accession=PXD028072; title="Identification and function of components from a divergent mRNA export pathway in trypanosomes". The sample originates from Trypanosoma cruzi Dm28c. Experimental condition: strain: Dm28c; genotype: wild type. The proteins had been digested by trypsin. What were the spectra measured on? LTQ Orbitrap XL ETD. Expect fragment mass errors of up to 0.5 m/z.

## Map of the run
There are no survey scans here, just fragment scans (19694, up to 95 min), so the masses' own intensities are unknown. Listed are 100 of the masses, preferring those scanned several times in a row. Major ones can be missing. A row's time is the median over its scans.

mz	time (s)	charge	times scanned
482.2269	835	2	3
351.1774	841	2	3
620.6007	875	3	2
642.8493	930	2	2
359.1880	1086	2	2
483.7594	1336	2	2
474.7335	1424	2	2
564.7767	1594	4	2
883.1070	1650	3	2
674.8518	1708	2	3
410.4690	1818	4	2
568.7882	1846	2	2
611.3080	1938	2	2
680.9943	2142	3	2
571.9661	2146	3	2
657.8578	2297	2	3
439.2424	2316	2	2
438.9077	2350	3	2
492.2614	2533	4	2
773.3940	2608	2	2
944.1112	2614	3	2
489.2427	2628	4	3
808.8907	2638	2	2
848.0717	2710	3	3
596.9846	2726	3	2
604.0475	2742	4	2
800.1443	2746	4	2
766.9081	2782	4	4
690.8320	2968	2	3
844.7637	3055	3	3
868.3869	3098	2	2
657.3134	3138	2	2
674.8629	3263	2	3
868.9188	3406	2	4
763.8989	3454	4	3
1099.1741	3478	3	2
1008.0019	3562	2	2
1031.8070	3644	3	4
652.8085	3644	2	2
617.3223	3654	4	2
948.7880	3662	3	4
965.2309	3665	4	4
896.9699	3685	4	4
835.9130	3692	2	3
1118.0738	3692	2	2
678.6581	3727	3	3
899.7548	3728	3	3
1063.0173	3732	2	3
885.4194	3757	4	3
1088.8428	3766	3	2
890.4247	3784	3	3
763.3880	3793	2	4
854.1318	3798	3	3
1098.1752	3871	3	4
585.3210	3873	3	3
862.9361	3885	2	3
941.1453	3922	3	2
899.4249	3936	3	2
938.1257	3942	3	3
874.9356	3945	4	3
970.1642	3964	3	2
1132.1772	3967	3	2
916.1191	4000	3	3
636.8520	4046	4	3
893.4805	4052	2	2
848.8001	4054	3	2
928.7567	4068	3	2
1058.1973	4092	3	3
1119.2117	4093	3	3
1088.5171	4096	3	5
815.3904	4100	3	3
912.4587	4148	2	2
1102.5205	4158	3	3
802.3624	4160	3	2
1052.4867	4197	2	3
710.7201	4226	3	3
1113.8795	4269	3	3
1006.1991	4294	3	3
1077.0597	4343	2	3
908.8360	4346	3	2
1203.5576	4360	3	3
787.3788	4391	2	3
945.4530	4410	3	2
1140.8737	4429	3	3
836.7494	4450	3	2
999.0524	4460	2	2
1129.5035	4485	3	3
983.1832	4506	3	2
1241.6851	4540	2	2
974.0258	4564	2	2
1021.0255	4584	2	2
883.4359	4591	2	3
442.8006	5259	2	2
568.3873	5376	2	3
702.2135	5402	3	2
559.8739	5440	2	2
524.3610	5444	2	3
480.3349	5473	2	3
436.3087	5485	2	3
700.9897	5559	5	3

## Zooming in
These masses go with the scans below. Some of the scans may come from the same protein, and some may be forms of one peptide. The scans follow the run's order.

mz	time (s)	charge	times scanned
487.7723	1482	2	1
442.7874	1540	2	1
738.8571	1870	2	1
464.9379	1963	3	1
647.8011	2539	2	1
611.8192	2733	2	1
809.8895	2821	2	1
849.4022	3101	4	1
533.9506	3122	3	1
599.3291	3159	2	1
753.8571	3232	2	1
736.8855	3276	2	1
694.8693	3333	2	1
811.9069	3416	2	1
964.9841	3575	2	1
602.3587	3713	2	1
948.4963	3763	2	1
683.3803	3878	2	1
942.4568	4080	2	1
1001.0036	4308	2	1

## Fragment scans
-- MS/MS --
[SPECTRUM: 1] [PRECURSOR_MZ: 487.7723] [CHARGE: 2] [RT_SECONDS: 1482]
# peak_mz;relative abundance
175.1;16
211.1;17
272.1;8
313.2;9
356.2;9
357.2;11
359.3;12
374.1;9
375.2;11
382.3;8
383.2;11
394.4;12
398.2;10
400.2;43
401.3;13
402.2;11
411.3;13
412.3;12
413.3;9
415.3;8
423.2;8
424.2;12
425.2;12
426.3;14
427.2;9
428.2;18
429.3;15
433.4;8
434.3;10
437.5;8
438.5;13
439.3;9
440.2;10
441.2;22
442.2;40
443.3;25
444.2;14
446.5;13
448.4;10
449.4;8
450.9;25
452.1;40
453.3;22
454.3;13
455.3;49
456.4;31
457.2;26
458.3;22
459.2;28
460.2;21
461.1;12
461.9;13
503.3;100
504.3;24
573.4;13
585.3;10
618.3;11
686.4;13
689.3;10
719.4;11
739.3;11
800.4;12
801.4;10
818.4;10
Fragment annotation:
ion	m/z
y1	175.1
b3-NH3	356.2
y3	375.2
b4-NH3	455.3
y4	503.3
y4 isotope	504.3
y6	689.3
b7	800.4
y7	818.4
Call: RESVQSIR
Est. probability: 0.65
Other contenders: none found

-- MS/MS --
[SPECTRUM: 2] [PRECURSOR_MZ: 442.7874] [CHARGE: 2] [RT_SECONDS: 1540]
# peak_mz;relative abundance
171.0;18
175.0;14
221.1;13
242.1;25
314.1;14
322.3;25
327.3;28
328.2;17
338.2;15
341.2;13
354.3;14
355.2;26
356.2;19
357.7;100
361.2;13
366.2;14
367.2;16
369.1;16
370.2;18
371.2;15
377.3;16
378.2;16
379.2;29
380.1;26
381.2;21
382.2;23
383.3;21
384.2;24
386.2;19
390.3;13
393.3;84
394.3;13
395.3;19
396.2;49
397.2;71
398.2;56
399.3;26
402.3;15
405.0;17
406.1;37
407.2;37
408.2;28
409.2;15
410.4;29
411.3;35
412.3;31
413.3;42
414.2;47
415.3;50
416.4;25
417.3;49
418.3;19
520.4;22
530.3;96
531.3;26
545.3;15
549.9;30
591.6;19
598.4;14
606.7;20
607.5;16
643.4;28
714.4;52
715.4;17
Fragment annotation:
ion	m/z
b2	171.0
y1	175.0
b3	242.1
b4	355.2
y6++	357.7
y7++	393.3
y3	417.3
y3 isotope	418.3
y4	530.3
y4 isotope	531.3
y5	643.4
y6	714.4
y6 isotope	715.4
Call: VAAIINKR
Est. probability: 0.90
Other contenders: none found

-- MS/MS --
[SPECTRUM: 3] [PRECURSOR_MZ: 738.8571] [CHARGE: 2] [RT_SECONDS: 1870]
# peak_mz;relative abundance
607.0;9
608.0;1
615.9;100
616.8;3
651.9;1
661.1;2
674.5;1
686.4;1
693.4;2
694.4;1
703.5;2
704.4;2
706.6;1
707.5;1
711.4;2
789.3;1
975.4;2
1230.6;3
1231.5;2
Fragment annotation:
ion	m/z
y11-H2O++	607.0
y11++	615.9
y11	1230.6
y11 isotope	1231.5
Call: FVPGTGEQTQEQR
Est. probability: 0.90
Other contenders: none found

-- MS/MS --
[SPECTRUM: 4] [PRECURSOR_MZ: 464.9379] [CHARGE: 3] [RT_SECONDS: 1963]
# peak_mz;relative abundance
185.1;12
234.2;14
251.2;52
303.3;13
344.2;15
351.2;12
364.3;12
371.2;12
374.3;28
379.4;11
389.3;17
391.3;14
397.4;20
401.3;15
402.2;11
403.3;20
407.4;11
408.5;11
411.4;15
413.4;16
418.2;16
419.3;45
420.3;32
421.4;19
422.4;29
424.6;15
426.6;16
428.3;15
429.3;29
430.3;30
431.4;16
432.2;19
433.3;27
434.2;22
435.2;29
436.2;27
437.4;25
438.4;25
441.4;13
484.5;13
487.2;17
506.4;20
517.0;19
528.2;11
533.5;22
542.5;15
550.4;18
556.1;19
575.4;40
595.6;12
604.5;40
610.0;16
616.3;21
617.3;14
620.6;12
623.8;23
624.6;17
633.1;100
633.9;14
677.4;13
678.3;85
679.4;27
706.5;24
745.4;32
Fragment annotation:
ion	m/z
b7++	344.2
y7++ or y12+++	422.4
y4	506.4
b11++	542.5
b6	550.4
y10++	556.1
y11++	604.5
b12++ or y12-H2O++	623.8
y12++	633.1
y6	706.5
Call: KGPPVAHSLPVYK
Est. probability: 0.80
Other contenders: none found

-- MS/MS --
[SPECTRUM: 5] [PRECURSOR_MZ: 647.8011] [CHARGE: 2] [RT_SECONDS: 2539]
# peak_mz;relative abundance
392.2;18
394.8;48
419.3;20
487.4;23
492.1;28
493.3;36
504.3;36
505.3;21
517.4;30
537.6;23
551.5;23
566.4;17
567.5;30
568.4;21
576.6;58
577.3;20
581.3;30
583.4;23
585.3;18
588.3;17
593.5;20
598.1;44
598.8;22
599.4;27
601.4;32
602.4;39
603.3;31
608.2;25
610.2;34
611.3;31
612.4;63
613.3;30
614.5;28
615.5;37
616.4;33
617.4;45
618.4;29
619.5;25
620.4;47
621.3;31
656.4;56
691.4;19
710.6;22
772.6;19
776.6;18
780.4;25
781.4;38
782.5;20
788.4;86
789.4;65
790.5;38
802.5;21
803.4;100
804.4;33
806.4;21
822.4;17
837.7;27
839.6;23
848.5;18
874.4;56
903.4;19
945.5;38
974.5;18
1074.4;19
Fragment annotation:
ion	m/z
y4	392.2
b5	492.1
y5	493.3
y6	656.4
b7	802.5
y7	803.4
y7 isotope	804.4
y8	874.4
b8	903.4
y9	945.5
y10 or b10-NH3	1074.4
Call: GYEAAFYTTSGK
Est. probability: 0.99
Other contenders: none found

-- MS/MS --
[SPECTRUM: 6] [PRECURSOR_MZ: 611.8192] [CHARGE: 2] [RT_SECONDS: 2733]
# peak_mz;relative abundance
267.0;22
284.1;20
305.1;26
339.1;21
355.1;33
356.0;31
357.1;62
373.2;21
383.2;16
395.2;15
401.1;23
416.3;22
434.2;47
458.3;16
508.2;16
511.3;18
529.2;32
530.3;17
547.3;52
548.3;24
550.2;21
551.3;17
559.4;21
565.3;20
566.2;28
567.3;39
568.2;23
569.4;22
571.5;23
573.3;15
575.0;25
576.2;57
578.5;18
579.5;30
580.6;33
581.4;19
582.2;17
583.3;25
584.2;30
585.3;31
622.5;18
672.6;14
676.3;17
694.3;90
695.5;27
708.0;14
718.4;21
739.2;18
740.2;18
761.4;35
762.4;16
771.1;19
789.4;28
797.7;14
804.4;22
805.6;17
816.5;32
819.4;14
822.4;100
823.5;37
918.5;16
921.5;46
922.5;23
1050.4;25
Fragment annotation:
ion	m/z
b3-H2O	284.1
y3	305.1
a4	373.2
b4-H2O	383.2
b4	401.1
y4	434.2
b5-H2O	511.3
b5	529.2
y5	547.3
y5 isotope	548.3
y10++	576.2
b6	676.3
y6	694.3
y6 isotope	695.5
b7	789.4
y7-H2O	804.4
y7	822.4
y7 isotope	823.5
b8	918.5
y8	921.5
y8 isotope	922.5
y9	1050.4
Call: ATEVQFLESAK
Est. probability: 0.99
Other contenders: none found

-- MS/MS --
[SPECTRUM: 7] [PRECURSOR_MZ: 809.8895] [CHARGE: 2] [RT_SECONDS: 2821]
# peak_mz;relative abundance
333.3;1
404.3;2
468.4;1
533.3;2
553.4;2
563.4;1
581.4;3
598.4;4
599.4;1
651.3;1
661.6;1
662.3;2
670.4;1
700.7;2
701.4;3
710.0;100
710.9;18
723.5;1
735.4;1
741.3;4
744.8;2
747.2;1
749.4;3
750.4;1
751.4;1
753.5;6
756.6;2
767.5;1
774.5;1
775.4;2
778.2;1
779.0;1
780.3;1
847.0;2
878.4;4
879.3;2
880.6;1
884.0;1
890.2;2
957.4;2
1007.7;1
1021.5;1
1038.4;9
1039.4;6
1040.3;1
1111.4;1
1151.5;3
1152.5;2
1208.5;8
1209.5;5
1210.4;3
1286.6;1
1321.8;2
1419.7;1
Fragment annotation:
ion	m/z
y4	404.3
b6	581.4
y6	662.3
y13++	710.0
b7	741.3
y7	749.4
y7 isotope	750.4
y14++	753.5
y8	878.4
y8 isotope	879.3
y9	1038.4
y9 isotope	1039.4
y10	1151.5
y10 isotope	1152.5
y11	1208.5
y11 isotope	1209.5
Call: LSPLGLC[Carbamidomethyl]ESEEASAR
Est. probability: 0.99
Other contenders: none found

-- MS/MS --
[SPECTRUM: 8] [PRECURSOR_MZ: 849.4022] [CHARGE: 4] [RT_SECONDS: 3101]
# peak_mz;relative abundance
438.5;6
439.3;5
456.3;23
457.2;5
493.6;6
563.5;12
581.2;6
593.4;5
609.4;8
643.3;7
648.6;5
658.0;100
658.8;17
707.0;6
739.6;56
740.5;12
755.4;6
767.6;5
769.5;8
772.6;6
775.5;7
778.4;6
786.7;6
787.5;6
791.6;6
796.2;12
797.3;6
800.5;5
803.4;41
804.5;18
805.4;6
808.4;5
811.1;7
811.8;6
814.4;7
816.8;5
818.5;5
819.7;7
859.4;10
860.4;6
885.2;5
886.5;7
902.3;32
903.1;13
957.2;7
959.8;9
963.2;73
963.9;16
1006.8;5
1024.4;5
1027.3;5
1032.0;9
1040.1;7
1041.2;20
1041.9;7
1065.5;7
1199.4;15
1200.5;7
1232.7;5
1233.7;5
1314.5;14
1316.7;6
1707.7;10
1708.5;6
Fragment annotation:
ion	m/z
y4	456.3
y4 isotope	457.2
y17+++	563.5
y5	593.4
y13++	609.4
y14++	658.0
y15++	739.6
y16++	796.2
y7	803.4
y7 isotope	804.5
y18++ or y8	902.3
b16++	959.8
y27+++	963.2
b17-H2O++	1032.0
b17++	1041.2
b9	1065.5
y14	1314.5
b14	1707.7
b14 isotope	1708.5
Call: YDTEPTEKTPDEWDPIYPGGGGSVPLHPSPR
Est. probability: 0.99
Other contenders: none found

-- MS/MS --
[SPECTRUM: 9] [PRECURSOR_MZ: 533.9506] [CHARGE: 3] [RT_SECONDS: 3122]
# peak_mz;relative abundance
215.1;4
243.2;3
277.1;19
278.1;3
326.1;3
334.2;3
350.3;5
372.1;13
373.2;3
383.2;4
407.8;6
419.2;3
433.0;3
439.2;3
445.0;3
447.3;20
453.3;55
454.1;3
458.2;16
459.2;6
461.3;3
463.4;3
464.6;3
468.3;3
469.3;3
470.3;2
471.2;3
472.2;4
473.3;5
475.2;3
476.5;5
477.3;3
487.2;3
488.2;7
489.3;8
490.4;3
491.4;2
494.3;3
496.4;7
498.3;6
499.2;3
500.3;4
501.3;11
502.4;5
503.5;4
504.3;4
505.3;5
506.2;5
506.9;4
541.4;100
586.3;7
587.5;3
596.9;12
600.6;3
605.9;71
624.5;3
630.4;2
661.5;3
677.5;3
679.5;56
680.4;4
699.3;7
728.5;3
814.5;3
Fragment annotation:
ion	m/z
b2	243.2
b3-H2O	372.1
b3-H2O isotope	373.2
y12-H2O+++	447.3
y12+++	453.3
y4	458.2
y4 isotope	459.2
b4-H2O	501.3
y10++	541.4
y5	586.3
y11-H2O++	596.9
y11++	605.9
y12++	679.5
y6	699.3
y7	814.5
Call: ELFEGPLDIKPGER
Est. probability: 0.99
Other contenders: none found

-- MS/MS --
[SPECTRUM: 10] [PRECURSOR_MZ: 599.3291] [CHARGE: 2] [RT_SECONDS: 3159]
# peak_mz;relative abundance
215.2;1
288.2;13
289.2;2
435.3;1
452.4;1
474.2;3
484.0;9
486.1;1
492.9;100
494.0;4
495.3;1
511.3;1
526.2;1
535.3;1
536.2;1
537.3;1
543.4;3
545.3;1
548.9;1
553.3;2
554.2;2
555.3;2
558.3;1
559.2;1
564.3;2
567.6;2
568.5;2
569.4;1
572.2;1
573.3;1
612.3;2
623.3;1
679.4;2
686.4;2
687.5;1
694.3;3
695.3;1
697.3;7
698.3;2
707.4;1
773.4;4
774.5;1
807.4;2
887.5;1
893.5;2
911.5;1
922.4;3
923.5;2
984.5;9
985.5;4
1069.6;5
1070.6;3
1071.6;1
Fragment annotation:
ion	m/z
b5++	288.2
b6-H2O	686.4
y6	694.3
y6 isotope	695.3
y8	922.4
y8 isotope	923.5
y9	1069.6
y9 isotope	1070.6
Call: KFDLAEYLAK
Est. probability: 0.90
Other contenders: none found

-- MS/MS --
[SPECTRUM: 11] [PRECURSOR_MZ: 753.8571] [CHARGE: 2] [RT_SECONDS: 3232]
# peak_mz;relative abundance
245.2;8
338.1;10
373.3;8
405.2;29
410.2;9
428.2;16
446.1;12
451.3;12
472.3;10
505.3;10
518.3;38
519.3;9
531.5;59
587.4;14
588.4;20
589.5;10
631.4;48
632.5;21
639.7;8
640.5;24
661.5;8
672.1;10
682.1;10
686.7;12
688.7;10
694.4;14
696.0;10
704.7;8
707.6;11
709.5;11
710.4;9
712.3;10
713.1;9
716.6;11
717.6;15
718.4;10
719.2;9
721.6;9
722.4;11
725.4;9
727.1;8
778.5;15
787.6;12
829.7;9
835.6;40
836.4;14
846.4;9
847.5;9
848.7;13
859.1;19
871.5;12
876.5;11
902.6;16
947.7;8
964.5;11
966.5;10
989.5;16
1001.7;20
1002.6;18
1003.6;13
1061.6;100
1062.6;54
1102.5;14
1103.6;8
Fragment annotation:
ion	m/z
b2	245.2
y3	405.2
b4-H2O	428.2
b4	446.1
y4	518.3
y4 isotope	519.3
y9++	531.5
y10++	588.4
y5	631.4
y5 isotope	632.5
y6	778.5
y7	835.6
y7 isotope	836.4
y8	964.5
b9	989.5
y9	1061.6
y9 isotope	1062.6
b10	1102.5
b10 isotope	1103.6
Call: DESNPEGFIITER
Est. probability: 0.99
Other contenders: none found

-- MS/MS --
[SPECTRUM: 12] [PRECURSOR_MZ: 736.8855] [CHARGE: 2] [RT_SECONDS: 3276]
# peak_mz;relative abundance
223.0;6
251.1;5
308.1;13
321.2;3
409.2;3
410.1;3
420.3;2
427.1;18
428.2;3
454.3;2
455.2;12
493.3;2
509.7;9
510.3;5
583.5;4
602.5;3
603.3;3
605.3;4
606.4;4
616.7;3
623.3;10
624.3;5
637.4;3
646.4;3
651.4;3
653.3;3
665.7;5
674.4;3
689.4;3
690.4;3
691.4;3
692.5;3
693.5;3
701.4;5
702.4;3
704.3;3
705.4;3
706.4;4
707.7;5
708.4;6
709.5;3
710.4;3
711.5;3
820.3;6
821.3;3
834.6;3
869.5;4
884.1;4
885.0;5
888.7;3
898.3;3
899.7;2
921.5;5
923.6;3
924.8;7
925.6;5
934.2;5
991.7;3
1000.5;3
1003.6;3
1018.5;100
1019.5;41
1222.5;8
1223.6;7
Fragment annotation:
ion	m/z
a2	223.0
b2	251.1
b3	308.1
y3	321.2
y4	420.3
a4	427.1
b4	455.2
y10++	509.7
y6	646.4
b6	653.3
y9	921.5
y10-H2O	1000.5
y10	1018.5
y10 isotope	1019.5
y12	1222.5
y12 isotope	1223.6
Call: SYGFPTSSLIVSSK
Est. probability: 0.99
Other contenders: none found

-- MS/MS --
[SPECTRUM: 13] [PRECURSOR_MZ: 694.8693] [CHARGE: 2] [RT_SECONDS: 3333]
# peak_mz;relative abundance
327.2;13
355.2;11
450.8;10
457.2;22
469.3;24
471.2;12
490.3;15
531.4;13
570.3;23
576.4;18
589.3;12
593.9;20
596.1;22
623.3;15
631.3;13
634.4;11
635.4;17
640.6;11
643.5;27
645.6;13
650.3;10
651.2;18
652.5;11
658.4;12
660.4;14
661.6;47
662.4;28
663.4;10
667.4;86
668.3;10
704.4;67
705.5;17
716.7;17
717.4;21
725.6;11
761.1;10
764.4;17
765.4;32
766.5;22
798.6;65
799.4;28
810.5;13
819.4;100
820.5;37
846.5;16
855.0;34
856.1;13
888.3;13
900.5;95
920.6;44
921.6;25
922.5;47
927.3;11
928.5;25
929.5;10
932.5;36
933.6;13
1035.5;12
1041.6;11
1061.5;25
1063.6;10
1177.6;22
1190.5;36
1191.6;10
Fragment annotation:
ion	m/z
b4	457.2
y9++	531.4
b5	570.3
b6-H2O	667.4
b6-H2O isotope	668.3
y6	704.4
y6 isotope	705.5
b7-H2O	764.4
y7	819.4
y7 isotope	820.5
y8	932.5
y8 isotope	933.6
y9	1061.5
y10	1190.5
y10 isotope	1191.6
Call: VVEEIDPEFALK
Est. probability: 0.99
Other contenders: none found

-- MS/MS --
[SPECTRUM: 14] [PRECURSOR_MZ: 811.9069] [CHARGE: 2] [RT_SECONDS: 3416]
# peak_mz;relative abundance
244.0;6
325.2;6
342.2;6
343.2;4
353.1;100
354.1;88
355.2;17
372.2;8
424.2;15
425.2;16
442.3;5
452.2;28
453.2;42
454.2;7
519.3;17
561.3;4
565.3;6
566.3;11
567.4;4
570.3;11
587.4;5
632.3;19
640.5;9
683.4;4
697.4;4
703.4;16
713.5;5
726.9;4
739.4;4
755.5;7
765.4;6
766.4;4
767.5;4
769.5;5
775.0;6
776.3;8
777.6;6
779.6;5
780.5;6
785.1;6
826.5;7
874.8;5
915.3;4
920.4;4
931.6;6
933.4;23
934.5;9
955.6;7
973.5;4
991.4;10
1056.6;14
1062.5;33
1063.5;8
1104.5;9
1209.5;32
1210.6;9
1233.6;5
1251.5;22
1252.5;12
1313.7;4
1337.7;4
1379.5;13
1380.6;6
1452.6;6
Fragment annotation:
ion	m/z
y2	244.0
b4-H2O	325.2
y3	372.2
y4	519.3
b6	561.3
y5	632.3
y6	703.4
y13++	726.9
y14++	776.3
y8-H2O	915.3
b9	920.4
y8	933.4
y8 isotope	934.5
b10-H2O	973.5
b10	991.4
y9	1062.5
y9 isotope	1063.5
b11	1104.5
y10	1209.5
y10 isotope	1210.6
b12-H2O	1233.6
b12	1251.5
b12 isotope	1252.5
y12	1337.7
b13	1379.5
b13 isotope	1380.6
y13	1452.6
Call: AVDGAFEETALFQPK
Est. probability: 0.99
Other contenders: none found

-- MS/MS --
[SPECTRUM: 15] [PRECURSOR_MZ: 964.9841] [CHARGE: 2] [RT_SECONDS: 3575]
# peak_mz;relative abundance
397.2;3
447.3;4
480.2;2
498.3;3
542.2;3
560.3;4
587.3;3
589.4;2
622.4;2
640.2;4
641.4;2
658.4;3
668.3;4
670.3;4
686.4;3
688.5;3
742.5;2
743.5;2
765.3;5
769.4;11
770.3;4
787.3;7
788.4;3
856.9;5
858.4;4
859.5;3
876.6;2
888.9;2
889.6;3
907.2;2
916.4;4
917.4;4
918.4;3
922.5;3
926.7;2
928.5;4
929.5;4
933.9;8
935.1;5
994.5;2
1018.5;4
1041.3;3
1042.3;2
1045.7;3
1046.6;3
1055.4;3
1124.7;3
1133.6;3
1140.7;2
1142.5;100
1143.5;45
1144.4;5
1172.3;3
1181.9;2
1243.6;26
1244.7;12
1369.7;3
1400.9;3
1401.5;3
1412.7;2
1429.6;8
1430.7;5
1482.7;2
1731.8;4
Fragment annotation:
ion	m/z
y5	447.3
y6-H2O	542.2
y6	560.3
y12++	622.4
a6	658.4
b6-H2O	668.3
b6	686.4
b7-H2O	769.4
b7	787.3
b7 isotope	788.4
y9	916.4
y11	1142.5
y11 isotope	1143.5
y12	1243.6
y12 isotope	1244.7
b12	1369.7
y13-NH3	1412.7
y13	1429.6
y13 isotope	1430.7
b13	1482.7
Call: VVGDEWTPENEILTAAGK
Est. probability: 0.90
Other contenders: none found

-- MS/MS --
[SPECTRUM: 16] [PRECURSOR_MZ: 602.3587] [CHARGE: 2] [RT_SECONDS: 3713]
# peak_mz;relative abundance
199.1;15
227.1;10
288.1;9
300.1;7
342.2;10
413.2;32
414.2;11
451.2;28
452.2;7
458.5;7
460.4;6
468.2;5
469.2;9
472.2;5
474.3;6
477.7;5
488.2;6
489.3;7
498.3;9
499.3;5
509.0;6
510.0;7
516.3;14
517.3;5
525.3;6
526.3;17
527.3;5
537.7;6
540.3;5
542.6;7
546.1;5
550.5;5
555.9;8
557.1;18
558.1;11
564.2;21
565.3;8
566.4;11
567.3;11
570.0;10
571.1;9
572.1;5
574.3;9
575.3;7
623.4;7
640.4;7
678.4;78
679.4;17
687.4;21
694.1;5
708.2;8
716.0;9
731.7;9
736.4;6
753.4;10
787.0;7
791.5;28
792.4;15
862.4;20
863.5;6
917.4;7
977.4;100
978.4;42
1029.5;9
Fragment annotation:
ion	m/z
a2	199.1
b2	227.1
y2	288.1
b3	342.2
b4	413.2
b4 isotope	414.2
y3	451.2
y3 isotope	452.2
y8++	489.3
b5	526.3
b5 isotope	527.3
y4	564.2
y4 isotope	565.3
b6-NH3	623.4
b6	640.4
y5	678.4
y5 isotope	679.4
b7-NH3	736.4
b7	753.4
y6	791.5
y6 isotope	792.4
y7	862.4
y7 isotope	863.5
y8	977.4
y8 isotope	978.4
b9	1029.5
Call: LIDAINLYLR
Est. probability: 0.99
Other contenders: none found

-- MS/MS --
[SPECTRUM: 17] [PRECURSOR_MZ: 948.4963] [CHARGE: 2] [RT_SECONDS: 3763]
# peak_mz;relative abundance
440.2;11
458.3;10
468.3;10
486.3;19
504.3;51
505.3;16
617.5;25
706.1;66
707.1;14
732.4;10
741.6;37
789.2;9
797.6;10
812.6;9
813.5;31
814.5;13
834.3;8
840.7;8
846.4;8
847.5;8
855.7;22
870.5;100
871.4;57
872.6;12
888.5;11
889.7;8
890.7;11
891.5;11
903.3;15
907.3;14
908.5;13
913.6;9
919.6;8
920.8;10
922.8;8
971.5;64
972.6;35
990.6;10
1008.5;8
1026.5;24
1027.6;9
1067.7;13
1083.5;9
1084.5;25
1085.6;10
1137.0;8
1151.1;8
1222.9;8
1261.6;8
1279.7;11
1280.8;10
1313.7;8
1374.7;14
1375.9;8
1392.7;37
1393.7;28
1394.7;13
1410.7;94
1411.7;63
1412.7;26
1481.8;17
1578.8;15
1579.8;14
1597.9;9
Fragment annotation:
ion	m/z
a5	458.3
b5-H2O	468.3
b5	486.3
y4	504.3
y4 isotope	505.3
y5	617.5
y13++	706.1
y14++	741.6
y7	813.5
y7 isotope	814.5
y16++	855.7
y8	870.5
y8 isotope	871.4
y9	971.5
y9 isotope	972.6
b10-H2O	1008.5
b10	1026.5
b10 isotope	1027.6
b11	1083.5
y10	1084.5
y10 isotope	1085.6
b13-H2O	1261.6
b13	1279.7
b13 isotope	1280.8
y12	1313.7
b14-H2O	1374.7
b14-H2O isotope	1375.9
b14	1392.7
y13	1410.7
y13 isotope	1411.7
y14	1481.8
b15	1578.8
Call: SVLDAPNDLTGPVIWGNK
Est. probability: 0.99
Other contenders: none found

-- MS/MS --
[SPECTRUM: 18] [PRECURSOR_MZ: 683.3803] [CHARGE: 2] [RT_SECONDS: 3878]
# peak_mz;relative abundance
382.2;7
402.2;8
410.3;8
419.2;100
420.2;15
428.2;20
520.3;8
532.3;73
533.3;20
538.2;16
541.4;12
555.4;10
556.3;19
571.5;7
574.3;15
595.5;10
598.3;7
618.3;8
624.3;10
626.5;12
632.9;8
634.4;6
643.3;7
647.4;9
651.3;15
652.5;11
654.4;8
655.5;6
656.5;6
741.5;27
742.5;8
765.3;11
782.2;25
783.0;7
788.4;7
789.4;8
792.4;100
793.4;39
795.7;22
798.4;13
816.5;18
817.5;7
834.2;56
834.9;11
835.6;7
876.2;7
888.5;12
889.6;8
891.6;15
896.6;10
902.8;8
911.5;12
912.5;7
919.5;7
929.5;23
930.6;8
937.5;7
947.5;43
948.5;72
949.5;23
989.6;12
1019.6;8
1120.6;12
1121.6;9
Fragment annotation:
ion	m/z
y3-NH3	402.2
y3	419.2
y3 isotope	420.2
y4	532.3
y4 isotope	533.3
b7	574.3
y6	792.4
y6 isotope	793.4
b9-H2O	816.5
b9-H2O isotope	817.5
y7	891.6
a10	919.5
b10-H2O	929.5
b10-H2O isotope	930.6
b10	947.5
y8	948.5
y8 isotope	949.5
y9	1019.6
y10	1120.6
y10 isotope	1121.6
Call: ASSTAGVLFLPFR
Est. probability: 0.99
Other contenders: none found

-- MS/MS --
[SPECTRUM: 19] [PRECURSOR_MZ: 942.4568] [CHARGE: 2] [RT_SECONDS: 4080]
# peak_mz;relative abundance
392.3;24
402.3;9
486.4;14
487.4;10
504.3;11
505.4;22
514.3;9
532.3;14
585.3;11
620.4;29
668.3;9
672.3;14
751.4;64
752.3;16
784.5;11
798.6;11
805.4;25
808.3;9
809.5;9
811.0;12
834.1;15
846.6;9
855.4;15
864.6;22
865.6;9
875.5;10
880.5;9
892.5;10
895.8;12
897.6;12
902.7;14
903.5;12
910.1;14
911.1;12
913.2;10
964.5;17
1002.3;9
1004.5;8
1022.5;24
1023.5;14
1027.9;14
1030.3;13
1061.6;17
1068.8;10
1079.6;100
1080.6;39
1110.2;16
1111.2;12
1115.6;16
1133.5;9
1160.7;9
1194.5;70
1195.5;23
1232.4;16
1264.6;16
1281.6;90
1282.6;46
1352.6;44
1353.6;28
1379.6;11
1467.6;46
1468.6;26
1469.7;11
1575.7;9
Fragment annotation:
ion	m/z
y4	392.3
a5	504.3
y5	505.4
b5-H2O	514.3
b5	532.3
b6-H2O	585.3
y6	620.4
b7-H2O	672.3
y7	751.4
y7 isotope	752.3
b8	805.4
y8 or y17++	864.6
y10-H2O	1004.5
y10	1022.5
y10 isotope	1023.5
y11-H2O	1061.6
y11	1079.6
y11 isotope	1080.6
b12-H2O	1115.6
b12	1133.5
y12	1194.5
y12 isotope	1195.5
b13	1264.6
y13	1281.6
y13 isotope	1282.6
y14	1352.6
y14 isotope	1353.6
b14	1379.6
y15	1467.6
y15 isotope	1468.6
b16-H2O	1575.7
Call: VGLFDASDGTGIMDLTSGK
Est. probability: 0.99
Other contenders: none found

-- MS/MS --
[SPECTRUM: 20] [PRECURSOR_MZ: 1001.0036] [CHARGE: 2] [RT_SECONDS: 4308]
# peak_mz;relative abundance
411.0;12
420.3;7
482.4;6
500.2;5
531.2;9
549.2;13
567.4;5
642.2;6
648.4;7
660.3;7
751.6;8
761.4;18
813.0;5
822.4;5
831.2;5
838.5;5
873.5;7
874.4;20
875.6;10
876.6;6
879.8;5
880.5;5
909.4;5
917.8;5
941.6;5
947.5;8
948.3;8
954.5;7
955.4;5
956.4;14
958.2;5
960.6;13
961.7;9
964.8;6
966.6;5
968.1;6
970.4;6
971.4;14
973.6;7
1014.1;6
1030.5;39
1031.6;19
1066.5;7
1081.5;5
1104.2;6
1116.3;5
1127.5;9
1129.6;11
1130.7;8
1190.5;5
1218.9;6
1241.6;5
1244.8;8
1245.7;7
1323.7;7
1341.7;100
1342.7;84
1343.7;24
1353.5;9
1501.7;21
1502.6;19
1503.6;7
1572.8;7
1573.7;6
Fragment annotation:
ion	m/z
b4-H2O	411.0
b5	500.2
y4-H2O	531.2
y4	549.2
b6-H2O	642.2
y5	648.4
b6	660.3
y6	761.4
y7	874.4
y7 isotope	875.6
b9	971.4
y8	973.6
y9	1030.5
y9 isotope	1031.6
b11	1127.5
y10	1129.6
y10 isotope	1130.7
y12-H2O	1323.7
y12	1341.7
y12 isotope	1342.7
y13	1501.7
y13 isotope	1502.6
y14	1572.8
y14 isotope	1573.7
Call: ELADAC[Carbamidomethyl]PDVGVLLVESWK
Est. probability: 0.99
Other contenders: none found

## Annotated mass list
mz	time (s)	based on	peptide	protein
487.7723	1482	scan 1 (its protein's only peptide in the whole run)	RESVQSIR (uncertain)	Uncharacterized protein (V5B7X4), if the peptide is right (rests on one peptide)
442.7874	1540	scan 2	VAAIINKR	Uncharacterized protein (V5D7N3)
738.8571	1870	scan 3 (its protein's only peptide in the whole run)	FVPGTGEQTQEQR	Protein YIPF (V5BLF2) (rests on one peptide)
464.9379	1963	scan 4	KGPPVAHSLPVYK (uncertain)	Uncharacterized protein (A0A2V2X622), if the peptide is right
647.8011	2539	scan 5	GYEAAFYTTSGK	Uncharacterized protein (V5D7N3)
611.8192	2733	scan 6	ATEVQFLESAK	Uncharacterized protein (V5D7N3)
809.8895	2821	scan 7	LSPLGLC[Carbamidomethyl]ESEEASAR	Uncharacterized protein (V5D7N3)
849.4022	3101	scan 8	YDTEPTEKTPDEWDPIYPGGGGSVPLHPSPR	Uncharacterized protein (V5D7N3)
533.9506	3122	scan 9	ELFEGPLDIKPGER	Uncharacterized protein (A0A2V2X622)
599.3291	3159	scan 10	KFDLAEYLAK	IFT80/172/WDR35 TPR domain-containing protein (V5BAY3)
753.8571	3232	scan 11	DESNPEGFIITER	Uncharacterized protein (V5D7N3)
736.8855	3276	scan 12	SYGFPTSSLIVSSK	Uncharacterized protein (V5D7N3)
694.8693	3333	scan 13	VVEEIDPEFALK	IFT80/172/WDR35 TPR domain-containing protein (V5BAY3)
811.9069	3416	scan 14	AVDGAFEETALFQPK	Uncharacterized protein (V5D7N3)
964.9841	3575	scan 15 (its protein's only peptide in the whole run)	VVGDEWTPENEILTAAGK	Fatty acyl CoA synthetase 2 (V5BCF5) (rests on one peptide)
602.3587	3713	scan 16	LIDAINLYLR	IFT80/172/WDR35 TPR domain-containing protein (V5BAY3)
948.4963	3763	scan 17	SVLDAPNDLTGPVIWGNK	Uncharacterized protein (V5D7N3)
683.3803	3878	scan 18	ASSTAGVLFLPFR	Uncharacterized protein (V5D7N3)
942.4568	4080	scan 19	VGLFDASDGTGIMDLTSGK	Uncharacterized protein (V5D7N3)
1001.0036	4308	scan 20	ELADAC[Carbamidomethyl]PDVGVLLVESWK	Uncharacterized protein (V5D7N3)

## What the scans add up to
- Scans 2, 5, 6, 7, 8, 11, 12, 14, 17, 18, 19 and 20: 12 peptides of Uncharacterized protein (TCDM_08678, V5D7N3). These scans cover residues 221-233, 369-381, 410-420, 926-943, 1205-1216, 1872-1886, 2132-2145, 2298-2305, 2578-2596, 2651-2681, 2731-2748 and 2755-2769 of its 2983 residues.
- Scans 10, 13 and 16: 3 peptides of IFT80/172/WDR35 TPR domain-containing protein (TCDM_09027, V5BAY3). These scans cover residues 773-782, 1377-1386 and 1415-1426 of its 1747 residues.